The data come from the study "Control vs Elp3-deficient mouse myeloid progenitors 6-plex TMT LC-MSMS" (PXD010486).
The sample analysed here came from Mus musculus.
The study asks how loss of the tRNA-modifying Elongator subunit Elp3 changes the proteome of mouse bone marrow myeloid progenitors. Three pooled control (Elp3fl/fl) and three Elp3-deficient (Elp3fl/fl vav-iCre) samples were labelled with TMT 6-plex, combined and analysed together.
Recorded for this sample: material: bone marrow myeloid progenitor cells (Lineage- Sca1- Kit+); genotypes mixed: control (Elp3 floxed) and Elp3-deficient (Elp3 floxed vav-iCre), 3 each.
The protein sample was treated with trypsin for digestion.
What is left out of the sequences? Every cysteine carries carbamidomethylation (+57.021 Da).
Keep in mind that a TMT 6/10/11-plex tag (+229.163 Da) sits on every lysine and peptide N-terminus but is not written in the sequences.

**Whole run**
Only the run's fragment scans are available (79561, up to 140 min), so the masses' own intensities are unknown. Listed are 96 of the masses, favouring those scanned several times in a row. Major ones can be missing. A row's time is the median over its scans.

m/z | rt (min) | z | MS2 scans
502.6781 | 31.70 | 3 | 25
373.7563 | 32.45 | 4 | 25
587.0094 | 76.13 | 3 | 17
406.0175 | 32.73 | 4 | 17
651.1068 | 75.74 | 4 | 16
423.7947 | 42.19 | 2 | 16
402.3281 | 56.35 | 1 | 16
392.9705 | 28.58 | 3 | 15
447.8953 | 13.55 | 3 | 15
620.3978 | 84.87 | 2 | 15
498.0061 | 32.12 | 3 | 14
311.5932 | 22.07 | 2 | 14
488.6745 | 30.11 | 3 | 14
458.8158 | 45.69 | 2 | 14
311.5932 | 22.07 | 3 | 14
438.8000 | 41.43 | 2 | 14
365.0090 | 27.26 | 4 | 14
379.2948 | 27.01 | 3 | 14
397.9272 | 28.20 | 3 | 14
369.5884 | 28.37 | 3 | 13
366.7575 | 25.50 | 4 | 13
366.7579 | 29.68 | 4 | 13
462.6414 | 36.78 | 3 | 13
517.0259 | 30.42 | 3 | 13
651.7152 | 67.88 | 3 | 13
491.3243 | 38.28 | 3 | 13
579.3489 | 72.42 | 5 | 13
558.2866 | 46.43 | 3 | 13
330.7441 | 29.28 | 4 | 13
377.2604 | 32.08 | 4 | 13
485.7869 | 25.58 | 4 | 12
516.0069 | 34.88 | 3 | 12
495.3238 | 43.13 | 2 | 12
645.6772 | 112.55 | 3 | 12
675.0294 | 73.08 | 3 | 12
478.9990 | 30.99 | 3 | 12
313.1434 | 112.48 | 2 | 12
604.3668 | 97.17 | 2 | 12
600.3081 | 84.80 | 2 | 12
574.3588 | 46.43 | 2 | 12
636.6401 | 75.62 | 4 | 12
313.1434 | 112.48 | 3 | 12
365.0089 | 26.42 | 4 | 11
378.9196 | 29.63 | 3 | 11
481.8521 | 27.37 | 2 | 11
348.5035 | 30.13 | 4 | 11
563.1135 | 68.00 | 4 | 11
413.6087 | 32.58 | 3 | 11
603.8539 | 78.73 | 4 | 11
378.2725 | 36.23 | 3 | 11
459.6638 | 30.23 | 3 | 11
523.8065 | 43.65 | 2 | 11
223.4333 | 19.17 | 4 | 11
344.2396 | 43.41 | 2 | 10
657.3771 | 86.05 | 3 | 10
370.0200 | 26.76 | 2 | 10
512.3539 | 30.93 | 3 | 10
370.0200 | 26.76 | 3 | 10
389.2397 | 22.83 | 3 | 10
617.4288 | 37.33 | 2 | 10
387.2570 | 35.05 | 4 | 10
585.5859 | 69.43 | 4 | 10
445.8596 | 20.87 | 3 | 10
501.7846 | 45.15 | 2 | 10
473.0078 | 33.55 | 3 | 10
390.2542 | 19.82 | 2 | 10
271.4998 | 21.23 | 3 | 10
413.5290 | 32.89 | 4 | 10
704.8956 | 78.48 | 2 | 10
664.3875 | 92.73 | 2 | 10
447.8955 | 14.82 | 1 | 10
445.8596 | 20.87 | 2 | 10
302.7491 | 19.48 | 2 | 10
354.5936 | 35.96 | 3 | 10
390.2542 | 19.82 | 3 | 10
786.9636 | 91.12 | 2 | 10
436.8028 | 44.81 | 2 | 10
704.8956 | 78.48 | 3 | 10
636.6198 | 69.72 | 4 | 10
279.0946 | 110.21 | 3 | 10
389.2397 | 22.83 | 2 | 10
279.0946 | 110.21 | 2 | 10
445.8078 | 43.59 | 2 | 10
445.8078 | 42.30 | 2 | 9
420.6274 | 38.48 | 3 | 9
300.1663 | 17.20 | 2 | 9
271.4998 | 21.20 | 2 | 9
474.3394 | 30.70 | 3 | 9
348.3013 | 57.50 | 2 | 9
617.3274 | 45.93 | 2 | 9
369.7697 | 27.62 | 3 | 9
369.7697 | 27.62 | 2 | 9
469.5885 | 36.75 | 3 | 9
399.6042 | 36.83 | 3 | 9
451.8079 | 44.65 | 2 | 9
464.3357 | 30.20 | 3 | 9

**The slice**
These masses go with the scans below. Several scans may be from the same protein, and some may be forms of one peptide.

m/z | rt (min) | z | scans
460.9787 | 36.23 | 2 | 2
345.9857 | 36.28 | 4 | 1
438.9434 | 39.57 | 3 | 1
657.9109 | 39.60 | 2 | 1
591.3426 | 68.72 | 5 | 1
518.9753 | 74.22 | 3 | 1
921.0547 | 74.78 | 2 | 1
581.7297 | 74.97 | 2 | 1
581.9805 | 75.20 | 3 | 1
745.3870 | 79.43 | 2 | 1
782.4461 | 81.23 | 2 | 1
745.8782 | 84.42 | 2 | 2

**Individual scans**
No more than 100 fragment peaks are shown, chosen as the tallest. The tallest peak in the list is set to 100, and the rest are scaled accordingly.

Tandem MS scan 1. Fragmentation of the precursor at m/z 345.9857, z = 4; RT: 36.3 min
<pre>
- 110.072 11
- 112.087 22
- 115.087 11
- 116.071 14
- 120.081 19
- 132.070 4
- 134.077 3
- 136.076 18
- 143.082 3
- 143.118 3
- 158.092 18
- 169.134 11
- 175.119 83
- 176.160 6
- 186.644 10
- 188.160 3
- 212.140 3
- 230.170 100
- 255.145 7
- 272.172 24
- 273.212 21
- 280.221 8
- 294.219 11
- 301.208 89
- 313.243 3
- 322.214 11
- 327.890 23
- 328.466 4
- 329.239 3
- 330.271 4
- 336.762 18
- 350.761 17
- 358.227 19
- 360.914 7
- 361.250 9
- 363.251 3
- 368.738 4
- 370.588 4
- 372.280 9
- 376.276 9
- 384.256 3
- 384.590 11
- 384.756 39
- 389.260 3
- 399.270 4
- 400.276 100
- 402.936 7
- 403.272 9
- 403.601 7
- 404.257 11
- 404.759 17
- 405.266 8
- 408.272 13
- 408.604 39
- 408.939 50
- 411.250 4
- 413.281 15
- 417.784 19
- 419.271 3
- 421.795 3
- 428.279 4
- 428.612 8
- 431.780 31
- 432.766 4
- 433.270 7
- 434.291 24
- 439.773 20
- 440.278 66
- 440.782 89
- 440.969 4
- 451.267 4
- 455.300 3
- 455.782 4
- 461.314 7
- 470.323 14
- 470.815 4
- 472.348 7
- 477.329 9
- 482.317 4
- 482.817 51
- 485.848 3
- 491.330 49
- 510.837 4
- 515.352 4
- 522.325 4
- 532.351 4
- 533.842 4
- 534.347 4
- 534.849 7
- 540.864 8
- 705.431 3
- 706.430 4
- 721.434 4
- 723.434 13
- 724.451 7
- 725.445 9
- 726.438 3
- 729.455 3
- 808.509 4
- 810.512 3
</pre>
Peaks accounted for:
230.170 intact tag
400.276 b2
301.208 b1
175.119 y1
482.817 y6-NH3²⁺
491.330 y6²⁺
384.756 y4-NH3²⁺
434.291 y5-NH3²⁺
272.172 y2
327.890 y6³⁺
112.087 imm(R-NH3)
273.212 a1
158.092 y1-NH3
477.329 b5²⁺
372.280 a2
361.250 y7³⁺+i
540.864 y7²⁺
255.145 y2-NH3
360.914 y7³⁺
532.351 y7-NH3²⁺
411.250 y3-NH3
370.588 b6³⁺
Peptide candidates:
  AVPVKRPR | highly likely
Source protein: RNA-binding protein Raly (Raly, Q64012)

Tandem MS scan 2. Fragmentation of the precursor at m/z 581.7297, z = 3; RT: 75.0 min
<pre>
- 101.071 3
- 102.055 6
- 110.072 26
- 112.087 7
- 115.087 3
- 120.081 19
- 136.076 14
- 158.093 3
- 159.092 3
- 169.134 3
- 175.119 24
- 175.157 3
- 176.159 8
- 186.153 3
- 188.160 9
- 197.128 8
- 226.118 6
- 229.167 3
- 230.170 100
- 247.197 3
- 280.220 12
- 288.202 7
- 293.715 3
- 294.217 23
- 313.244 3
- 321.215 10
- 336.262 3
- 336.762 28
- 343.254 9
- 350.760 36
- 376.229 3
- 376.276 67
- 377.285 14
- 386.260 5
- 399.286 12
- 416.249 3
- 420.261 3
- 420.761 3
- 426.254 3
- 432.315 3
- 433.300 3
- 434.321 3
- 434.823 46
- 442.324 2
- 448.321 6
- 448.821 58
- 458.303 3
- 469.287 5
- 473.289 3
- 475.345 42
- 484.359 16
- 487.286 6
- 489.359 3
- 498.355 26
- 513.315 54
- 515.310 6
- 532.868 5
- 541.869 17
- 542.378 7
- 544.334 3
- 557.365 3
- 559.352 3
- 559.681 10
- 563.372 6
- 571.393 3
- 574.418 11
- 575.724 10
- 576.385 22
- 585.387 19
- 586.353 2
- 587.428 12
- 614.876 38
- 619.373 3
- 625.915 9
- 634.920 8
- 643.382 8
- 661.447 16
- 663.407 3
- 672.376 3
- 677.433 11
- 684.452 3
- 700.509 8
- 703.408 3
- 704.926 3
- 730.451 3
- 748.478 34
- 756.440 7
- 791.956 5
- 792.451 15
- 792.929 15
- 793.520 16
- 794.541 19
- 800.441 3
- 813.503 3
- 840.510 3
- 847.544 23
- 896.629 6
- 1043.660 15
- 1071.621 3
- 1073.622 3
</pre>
Peaks accounted for:
230.170 intact tag
376.276 y1
448.821 b4²⁺
475.345 y2
350.760 b2²⁺
748.478 y5
498.355 b5²⁺
847.544 y6
294.217 b1²⁺
576.385 b7-H2O²⁺
585.387 b7²⁺
541.869 b6²⁺
661.447 y4
1043.660 y8
587.428 b1
399.286 b3²⁺
574.418 y3
575.724 prec-H2O³⁺
625.915 b8-H2O²⁺
197.128 int. PV
700.509 b2
634.920 b8²⁺
896.629 b4
532.868 b6-H2O²⁺
169.134 int. PV-CO
684.452 b9²⁺
Peptide candidates:
  KLPVVSSVVK | almost certain
Source protein: Zinc finger CCCH domain-containing protein 14 (Zc3h14, Q8BJ05)

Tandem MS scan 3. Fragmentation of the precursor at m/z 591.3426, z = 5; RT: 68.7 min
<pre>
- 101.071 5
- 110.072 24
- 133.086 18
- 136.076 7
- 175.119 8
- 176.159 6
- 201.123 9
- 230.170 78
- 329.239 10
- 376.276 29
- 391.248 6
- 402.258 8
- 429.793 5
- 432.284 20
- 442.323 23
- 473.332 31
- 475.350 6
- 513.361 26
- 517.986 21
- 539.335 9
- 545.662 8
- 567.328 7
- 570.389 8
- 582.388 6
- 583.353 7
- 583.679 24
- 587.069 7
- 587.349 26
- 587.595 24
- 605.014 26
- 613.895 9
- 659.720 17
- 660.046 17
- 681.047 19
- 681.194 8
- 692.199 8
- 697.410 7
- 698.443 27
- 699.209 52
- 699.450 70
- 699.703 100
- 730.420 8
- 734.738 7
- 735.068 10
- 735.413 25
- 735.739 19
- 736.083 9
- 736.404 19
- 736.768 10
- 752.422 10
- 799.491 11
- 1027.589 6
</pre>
Peaks accounted for: none made
Peptide candidates: no confident match

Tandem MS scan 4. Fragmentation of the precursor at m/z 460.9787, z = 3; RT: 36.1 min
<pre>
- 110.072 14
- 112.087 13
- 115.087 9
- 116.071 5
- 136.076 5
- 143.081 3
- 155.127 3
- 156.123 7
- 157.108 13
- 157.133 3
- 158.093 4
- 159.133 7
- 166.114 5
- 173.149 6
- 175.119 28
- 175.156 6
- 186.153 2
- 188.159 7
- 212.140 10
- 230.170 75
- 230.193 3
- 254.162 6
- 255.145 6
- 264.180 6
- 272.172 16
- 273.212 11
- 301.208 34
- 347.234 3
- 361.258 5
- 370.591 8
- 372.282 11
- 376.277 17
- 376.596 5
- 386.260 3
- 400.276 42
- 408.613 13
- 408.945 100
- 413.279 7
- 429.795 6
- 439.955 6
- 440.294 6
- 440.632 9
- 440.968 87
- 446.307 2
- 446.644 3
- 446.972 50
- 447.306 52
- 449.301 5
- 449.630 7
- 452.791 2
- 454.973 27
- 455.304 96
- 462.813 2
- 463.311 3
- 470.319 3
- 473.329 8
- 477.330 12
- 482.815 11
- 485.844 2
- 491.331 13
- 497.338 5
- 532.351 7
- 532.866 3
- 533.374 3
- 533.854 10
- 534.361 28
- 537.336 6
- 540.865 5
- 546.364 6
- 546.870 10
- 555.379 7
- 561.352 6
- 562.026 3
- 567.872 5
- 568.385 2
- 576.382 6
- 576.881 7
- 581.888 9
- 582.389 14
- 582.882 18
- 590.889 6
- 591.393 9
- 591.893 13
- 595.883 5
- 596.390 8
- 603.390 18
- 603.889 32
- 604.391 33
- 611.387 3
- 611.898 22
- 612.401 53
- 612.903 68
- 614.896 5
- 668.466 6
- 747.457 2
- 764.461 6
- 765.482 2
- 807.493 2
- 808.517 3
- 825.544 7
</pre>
The same neutral mass as scan 1, in a different charge state and at about the same time. Shared peaks include scan 1's b1, b2, b5²⁺, y1, y2, y6²⁺ and y7²⁺.
Peaks accounted for:
455.304 prec-NH3³⁺
230.170 intact tag
400.276 b2
301.208 b1
175.119 y1
454.973 prec-H2O³⁺
272.172 y2
491.331 y6²⁺
157.108 y1-H2O
112.087 imm(R-NH3)
477.330 b5²⁺
372.282 a2
482.815 y6-NH3²⁺
273.212 a1
546.870 b6-NH3²⁺
596.390 b4
532.351 y7-NH3²⁺
555.379 b6²⁺
255.145 y2-NH3
254.162 y2-H2O
540.865 y7²⁺
158.093 y1-NH3
Peptide candidates:
  AVPVKRPR | almost certain
Source protein: RNA-binding protein Raly (Raly, Q64012)

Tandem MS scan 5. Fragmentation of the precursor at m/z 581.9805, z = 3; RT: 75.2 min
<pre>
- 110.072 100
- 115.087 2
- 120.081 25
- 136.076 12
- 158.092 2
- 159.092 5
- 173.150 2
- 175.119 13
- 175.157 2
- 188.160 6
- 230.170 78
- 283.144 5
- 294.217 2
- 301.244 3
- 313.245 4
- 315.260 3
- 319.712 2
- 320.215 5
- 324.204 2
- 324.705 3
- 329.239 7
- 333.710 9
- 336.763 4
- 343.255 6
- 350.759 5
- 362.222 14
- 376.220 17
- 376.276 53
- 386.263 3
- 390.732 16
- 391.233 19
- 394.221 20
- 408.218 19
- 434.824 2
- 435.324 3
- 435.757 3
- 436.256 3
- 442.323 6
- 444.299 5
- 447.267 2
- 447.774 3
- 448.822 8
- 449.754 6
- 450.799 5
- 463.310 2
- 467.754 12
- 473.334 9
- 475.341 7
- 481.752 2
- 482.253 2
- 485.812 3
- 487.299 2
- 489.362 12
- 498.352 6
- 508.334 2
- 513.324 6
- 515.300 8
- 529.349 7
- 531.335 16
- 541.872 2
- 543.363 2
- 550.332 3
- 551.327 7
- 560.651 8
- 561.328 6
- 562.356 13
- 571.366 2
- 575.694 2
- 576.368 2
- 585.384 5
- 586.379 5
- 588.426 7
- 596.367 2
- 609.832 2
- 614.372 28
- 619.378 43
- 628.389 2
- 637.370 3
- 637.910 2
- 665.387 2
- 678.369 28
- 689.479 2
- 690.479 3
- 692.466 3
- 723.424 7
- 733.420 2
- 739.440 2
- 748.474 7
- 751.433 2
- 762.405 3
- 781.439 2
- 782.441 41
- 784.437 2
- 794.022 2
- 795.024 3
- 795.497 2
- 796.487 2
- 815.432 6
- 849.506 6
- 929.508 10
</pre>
Peaks accounted for:
110.072 imm(H)
230.170 intact tag
376.276 y1
619.378 y3
782.441 y4
678.369 b4
614.372 b4-CH4SO
120.081 imm(F)
408.218 b5²⁺
531.335 b3
562.356 y2
136.076 imm(Y)
929.508 y5
560.651 prec-CH4SO³⁺
343.255 b1
815.432 b5
513.324 b3-H2O
444.299 b2
159.092 imm(W)
315.260 a1
751.433 b5-CH4SO
482.253 b6²⁺+i
481.752 b6²⁺
Peptide candidates:
  LTSM[Oxidation]HFYGWK | almost certain
Source protein: Ribonucleoside-diphosphate reductase large subunit (Rrm1, P07742)

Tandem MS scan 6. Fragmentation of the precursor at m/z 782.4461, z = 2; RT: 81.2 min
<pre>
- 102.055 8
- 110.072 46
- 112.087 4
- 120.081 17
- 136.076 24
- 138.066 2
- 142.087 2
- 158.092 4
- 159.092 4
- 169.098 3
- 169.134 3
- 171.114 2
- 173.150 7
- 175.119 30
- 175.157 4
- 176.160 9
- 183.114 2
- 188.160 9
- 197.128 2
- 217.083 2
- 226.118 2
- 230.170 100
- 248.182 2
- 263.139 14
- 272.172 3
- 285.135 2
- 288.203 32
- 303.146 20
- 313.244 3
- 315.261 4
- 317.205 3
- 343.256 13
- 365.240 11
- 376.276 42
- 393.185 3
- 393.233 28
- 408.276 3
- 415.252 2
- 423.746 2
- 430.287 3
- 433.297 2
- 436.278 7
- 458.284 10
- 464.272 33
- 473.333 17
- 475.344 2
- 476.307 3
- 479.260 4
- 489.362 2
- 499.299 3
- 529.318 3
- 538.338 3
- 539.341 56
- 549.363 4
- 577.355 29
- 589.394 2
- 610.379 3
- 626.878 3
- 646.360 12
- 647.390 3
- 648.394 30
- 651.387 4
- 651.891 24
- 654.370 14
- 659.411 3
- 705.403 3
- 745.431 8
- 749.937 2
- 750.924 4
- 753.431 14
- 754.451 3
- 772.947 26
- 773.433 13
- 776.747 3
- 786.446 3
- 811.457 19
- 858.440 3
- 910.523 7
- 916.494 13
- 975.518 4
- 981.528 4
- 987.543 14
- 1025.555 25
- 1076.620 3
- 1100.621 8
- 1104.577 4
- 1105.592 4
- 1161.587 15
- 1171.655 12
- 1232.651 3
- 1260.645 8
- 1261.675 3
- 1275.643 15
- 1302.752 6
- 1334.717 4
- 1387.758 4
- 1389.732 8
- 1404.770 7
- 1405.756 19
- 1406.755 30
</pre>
Peaks accounted for:
230.170 intact tag
539.341 y2
376.276 y1
464.272 b2
648.394 b4
577.355 b3
393.233 b1
1025.555 b7
136.076 imm(Y)
811.457 b5
987.543 y6
753.431 y4
654.370 y3
916.494 y5
773.433 prec-H2O²⁺
1171.655 y8
365.240 a1
1100.621 y7
910.523 b6
436.278 a2
549.363 a3
Peptide candidates:
  YALAYVDYK | almost certain
Source protein: Mitochondrial import receptor subunit TOM34 (Tomm34, Q9CYG7)

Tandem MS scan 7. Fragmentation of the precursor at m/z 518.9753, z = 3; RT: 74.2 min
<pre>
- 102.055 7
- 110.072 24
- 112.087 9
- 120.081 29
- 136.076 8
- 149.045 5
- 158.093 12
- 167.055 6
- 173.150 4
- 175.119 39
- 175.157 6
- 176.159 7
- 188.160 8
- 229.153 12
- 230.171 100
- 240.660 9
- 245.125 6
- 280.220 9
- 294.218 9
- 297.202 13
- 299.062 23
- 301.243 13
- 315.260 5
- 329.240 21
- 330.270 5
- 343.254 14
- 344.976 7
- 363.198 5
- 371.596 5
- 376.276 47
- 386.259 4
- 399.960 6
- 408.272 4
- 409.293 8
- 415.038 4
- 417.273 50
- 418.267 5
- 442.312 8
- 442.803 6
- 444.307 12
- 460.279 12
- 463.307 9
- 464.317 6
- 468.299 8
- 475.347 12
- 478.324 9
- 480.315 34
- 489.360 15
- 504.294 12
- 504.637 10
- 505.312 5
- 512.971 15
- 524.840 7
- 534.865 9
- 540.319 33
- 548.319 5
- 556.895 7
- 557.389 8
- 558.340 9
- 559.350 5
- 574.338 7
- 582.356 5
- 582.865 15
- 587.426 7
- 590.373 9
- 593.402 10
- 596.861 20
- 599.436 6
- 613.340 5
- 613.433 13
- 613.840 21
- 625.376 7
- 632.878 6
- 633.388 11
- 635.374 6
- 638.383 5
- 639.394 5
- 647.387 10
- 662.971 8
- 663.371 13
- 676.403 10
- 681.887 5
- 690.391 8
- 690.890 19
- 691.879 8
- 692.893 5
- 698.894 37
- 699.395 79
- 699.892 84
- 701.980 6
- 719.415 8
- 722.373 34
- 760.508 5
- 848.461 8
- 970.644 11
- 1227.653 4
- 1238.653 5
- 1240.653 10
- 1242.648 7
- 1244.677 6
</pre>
Peaks accounted for:
230.171 intact tag
417.273 y5²⁺
175.119 y1
722.373 b4
540.319 b5²⁺
120.081 imm(F)
613.840 y8²⁺
329.240 b1
596.861 b6²⁺
512.971 prec-H2O³⁺
301.243 a1
158.093 y1-NH3
460.279 b2
647.387 b7²⁺
112.087 imm(R-NH3)
245.125 y2-NH3
548.319 y7²⁺
638.383 b7-H2O²⁺
363.198 y3
408.272 y5-H2O²⁺
Peptide candidates:
  VMFDKITSR | almost certain
Source protein: Ribonucleoside-diphosphate reductase large subunit (Rrm1, P07742)

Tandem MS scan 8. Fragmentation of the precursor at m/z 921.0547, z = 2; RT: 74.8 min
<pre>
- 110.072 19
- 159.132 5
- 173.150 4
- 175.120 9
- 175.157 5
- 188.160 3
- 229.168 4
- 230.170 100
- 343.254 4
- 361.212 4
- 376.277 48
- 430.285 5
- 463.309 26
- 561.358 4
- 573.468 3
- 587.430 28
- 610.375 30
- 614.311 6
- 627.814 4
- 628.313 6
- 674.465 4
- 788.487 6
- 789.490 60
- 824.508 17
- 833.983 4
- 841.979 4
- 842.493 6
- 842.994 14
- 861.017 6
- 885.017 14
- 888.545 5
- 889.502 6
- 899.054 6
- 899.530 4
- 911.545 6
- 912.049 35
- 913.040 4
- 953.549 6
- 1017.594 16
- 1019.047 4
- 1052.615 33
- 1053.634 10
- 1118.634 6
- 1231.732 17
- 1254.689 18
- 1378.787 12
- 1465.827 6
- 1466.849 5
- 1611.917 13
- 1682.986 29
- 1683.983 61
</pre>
Peaks accounted for:
230.170 intact tag
789.490 b3
376.277 y1
912.049 prec-H2O²⁺
1052.615 y7
610.375 y3
587.430 b1
463.309 y2
1254.689 y9
824.508 y5
1231.732 b7
1017.594 b5
1378.787 b8
1118.634 b6
953.549 y6
1465.827 b9
888.545 b4
674.465 b2
Peptide candidates:
  KSDVETIFSK | almost certain
Source protein: RNA-binding protein Raly (Raly, Q64012)

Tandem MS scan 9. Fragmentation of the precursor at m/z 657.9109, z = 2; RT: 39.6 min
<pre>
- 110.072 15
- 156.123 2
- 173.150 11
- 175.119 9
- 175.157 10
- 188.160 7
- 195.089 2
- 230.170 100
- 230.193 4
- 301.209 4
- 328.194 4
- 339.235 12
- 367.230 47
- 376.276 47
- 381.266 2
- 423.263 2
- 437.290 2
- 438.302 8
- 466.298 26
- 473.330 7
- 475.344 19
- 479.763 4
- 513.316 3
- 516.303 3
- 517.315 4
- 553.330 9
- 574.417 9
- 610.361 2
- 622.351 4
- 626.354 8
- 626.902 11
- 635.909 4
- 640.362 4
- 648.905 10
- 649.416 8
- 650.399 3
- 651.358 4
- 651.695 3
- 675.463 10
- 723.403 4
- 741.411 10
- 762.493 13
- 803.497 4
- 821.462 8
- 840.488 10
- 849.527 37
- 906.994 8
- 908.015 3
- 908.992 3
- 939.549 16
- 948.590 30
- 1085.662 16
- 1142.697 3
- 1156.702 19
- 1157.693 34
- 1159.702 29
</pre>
Peaks accounted for:
230.170 intact tag
376.276 y1
367.230 b1
849.527 y6
948.590 y7
466.298 b2
475.344 y2
939.549 b7
110.072 imm(H)
762.493 y5
339.235 a1
741.411 b5
840.488 b6
675.463 y4
648.905 prec-H2O²⁺
553.330 b3
574.417 y3
438.302 a2
622.351 b4-H2O
723.403 b5-H2O
640.362 b4
Peptide candidates:
  HVSSTVVK | almost certain
Source protein: Heat shock 70 kDa protein 14 (Hspa14, Q99M31)

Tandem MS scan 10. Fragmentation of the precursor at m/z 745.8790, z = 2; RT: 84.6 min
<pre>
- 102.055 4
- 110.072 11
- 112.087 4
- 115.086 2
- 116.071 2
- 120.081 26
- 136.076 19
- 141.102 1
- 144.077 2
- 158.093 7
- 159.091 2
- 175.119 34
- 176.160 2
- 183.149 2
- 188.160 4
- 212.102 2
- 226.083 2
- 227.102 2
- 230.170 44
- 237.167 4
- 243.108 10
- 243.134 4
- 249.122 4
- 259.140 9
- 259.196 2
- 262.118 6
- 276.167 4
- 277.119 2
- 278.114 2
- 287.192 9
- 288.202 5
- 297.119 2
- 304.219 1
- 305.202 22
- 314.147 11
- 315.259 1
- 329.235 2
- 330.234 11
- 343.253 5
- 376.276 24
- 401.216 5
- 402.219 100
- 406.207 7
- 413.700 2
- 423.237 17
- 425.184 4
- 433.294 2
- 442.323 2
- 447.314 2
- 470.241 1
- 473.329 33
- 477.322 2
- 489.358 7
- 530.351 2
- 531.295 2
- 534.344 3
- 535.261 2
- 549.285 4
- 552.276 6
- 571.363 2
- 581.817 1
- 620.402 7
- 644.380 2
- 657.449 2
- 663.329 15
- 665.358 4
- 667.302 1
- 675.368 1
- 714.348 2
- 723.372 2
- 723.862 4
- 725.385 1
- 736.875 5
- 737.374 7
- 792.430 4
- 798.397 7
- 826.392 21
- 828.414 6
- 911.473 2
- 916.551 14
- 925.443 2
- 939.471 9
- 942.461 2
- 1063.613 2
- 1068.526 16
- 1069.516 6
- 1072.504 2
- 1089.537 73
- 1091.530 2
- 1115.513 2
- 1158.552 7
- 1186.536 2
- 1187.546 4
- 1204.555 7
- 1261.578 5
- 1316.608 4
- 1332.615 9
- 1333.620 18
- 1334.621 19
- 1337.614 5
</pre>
Peaks accounted for:
402.219 b2
1089.537 y8
230.170 intact tag
175.119 y1
120.081 imm(F)
826.392 b5
136.076 imm(Y)
423.237 y3
1068.526 b7
663.329 b4
939.471 b6
259.140 y2-NH3
287.192 b1
737.374 prec-NH3²⁺
158.093 y1-NH3
406.207 y3-NH3
798.397 a5
1204.555 y9
262.118 int. FN
828.414 y6
552.276 y4
736.875 prec-H2O²⁺
549.285 b3
1187.546 y9-NH3
112.087 imm(R-NH3)
102.055 imm(E)
665.358 y5
425.184 int. FNY
249.122 int. FT
276.167 y2
243.134 int. IE
942.461 y7
925.443 y7-NH3
1072.504 y8-NH3
259.196 a1
1186.536 y9-H2O
278.114 int. NY
277.119 int. EF
Peptide candidates:
  GN[Deamidated]FNYIEFTR | almost certain
Source protein: Myosin regulatory light chain 12B (Myl12b, Q3THE2)

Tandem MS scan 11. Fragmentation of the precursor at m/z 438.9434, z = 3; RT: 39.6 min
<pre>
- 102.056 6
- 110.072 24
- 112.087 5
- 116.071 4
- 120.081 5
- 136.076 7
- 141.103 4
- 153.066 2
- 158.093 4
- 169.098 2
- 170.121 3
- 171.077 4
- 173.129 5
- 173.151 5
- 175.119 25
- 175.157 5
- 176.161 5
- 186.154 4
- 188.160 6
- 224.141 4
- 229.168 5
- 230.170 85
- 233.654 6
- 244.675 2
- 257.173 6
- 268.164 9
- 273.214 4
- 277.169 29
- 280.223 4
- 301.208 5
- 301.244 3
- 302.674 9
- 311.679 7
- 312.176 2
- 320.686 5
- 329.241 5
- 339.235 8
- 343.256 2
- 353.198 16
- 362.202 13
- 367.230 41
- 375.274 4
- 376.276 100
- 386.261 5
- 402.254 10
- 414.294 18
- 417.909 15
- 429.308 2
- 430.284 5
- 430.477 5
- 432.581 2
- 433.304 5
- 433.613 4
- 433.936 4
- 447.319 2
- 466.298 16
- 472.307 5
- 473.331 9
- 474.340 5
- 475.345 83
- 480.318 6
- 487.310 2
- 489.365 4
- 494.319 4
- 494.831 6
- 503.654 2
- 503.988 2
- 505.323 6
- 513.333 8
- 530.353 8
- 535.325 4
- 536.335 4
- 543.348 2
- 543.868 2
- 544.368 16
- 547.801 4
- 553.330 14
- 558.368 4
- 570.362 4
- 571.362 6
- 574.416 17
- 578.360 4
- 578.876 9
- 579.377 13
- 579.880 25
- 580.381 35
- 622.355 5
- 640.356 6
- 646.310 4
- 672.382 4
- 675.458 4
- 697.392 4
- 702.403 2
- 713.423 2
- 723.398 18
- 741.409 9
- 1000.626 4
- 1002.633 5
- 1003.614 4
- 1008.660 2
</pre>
Same neutral mass as scan 9, at another charge and at about the same time. The peaks in common include that scan's b1, b2, b3, b5, y1, y2, y3 and y4.
Peaks accounted for:
376.276 y1
230.170 intact tag
475.345 y2
367.230 b1
277.169 b3²⁺
110.072 imm(H)
723.398 b5-H2O
574.416 y3
466.298 b2
553.330 b3
362.202 b5-H2O²⁺
741.409 b5
268.164 b3-H2O²⁺
339.235 a1
311.679 b4-H2O²⁺
233.654 b2²⁺
622.355 b4-H2O
320.686 b4²⁺
535.325 b3-H2O
675.458 y4
Peptide candidates:
  HVSSTVVK | almost certain
Source protein: Heat shock 70 kDa protein 14 (Hspa14, Q99M31)

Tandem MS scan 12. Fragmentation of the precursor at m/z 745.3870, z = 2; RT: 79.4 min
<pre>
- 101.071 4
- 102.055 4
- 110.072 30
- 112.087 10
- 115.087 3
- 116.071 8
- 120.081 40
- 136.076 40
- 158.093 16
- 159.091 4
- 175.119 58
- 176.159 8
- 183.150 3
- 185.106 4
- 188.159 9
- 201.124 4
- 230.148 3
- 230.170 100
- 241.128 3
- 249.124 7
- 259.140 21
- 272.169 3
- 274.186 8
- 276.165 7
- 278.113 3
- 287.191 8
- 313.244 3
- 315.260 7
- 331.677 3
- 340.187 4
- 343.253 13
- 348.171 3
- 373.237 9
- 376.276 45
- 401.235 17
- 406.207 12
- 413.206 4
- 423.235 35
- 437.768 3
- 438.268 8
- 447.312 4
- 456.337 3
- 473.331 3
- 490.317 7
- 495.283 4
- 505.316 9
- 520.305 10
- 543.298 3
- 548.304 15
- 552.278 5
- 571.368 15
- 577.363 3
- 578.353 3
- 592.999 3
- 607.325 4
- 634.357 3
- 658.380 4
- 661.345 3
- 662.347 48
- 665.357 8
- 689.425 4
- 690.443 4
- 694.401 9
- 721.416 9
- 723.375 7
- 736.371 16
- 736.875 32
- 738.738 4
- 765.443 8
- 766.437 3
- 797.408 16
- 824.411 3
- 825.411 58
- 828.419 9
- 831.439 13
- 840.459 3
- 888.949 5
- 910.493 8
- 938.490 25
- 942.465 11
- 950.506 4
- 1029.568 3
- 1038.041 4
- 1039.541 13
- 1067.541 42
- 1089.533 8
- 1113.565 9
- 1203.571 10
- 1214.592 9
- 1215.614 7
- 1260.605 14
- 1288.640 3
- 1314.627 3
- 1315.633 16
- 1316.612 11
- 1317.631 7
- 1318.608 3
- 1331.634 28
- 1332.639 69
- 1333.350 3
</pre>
Relative to scan 10, the neutral mass is about 0.98 Da lighter. Shared peaks include scan 10's y1, y2, y3, y4, y5, y6, y7 and y8. Moved by the same mass: scan 10's b2 to 401.235, b3 to 548.304, b4 to 662.347, b5 to 825.411, b6 to 938.490.
Peaks accounted for:
230.170 intact tag
175.119 y1
825.411 b5
662.347 b4
1067.541 b7
136.076 imm(Y)
120.081 imm(F)
423.235 y3
736.875 prec-NH3²⁺
938.490 b6
259.140 y2-NH3
401.235 b2
158.093 y1-NH3
1315.633 b9
736.371 prec-H2O²⁺
797.408 a5
548.304 b3
1039.541 a7
406.207 y3-NH3
942.465 y7
1203.571 y9
520.305 a3
112.087 imm(R-NH3)
1214.592 b8
373.237 a2
828.419 y6
287.191 b1
665.357 y5
910.493 a6
1089.533 y8
276.165 y2
249.124 int. FT
552.278 y4
102.055 imm(E)
278.113 int. NY
Peptide candidates:
  GNFNYIEFTR | almost certain
Source protein: Myosin regulatory light chain 12B (Myl12b, Q3THE2)

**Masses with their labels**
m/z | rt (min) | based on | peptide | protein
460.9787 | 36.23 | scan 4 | AVPVKRPR | Raly
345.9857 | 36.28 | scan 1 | AVPVKRPR | Raly
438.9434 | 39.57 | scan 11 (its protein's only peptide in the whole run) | HVSSTVVK | Hspa14 (rests on one peptide)
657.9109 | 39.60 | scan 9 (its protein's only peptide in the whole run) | HVSSTVVK | Hspa14 (rests on one peptide)
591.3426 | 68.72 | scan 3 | not assigned | -
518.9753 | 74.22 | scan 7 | VMFDKITSR | Rrm1
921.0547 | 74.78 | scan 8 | KSDVETIFSK | Raly
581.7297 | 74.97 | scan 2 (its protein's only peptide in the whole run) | KLPVVSSVVK | Zc3h14 (rests on one peptide)
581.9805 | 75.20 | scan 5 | LTSM[Oxidation]HFYGWK | Rrm1
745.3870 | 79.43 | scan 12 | GNFNYIEFTR | Myl12b
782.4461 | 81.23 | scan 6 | YALAYVDYK | Tomm34
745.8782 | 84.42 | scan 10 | GN[Deamidated]FNYIEFTR | Myl12b

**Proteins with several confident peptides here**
- Scans 1, 4 and 8: 2 peptides of RNA-binding protein Raly (Raly, Q64012). These scans cover residues 35-44 and 142-149 of its 312 residues.
- Scans 5 and 7: 2 peptides of Ribonucleoside-diphosphate reductase large subunit (Rrm1, P07742). These scans cover residues 13-21 and 720-729 of its 792 residues.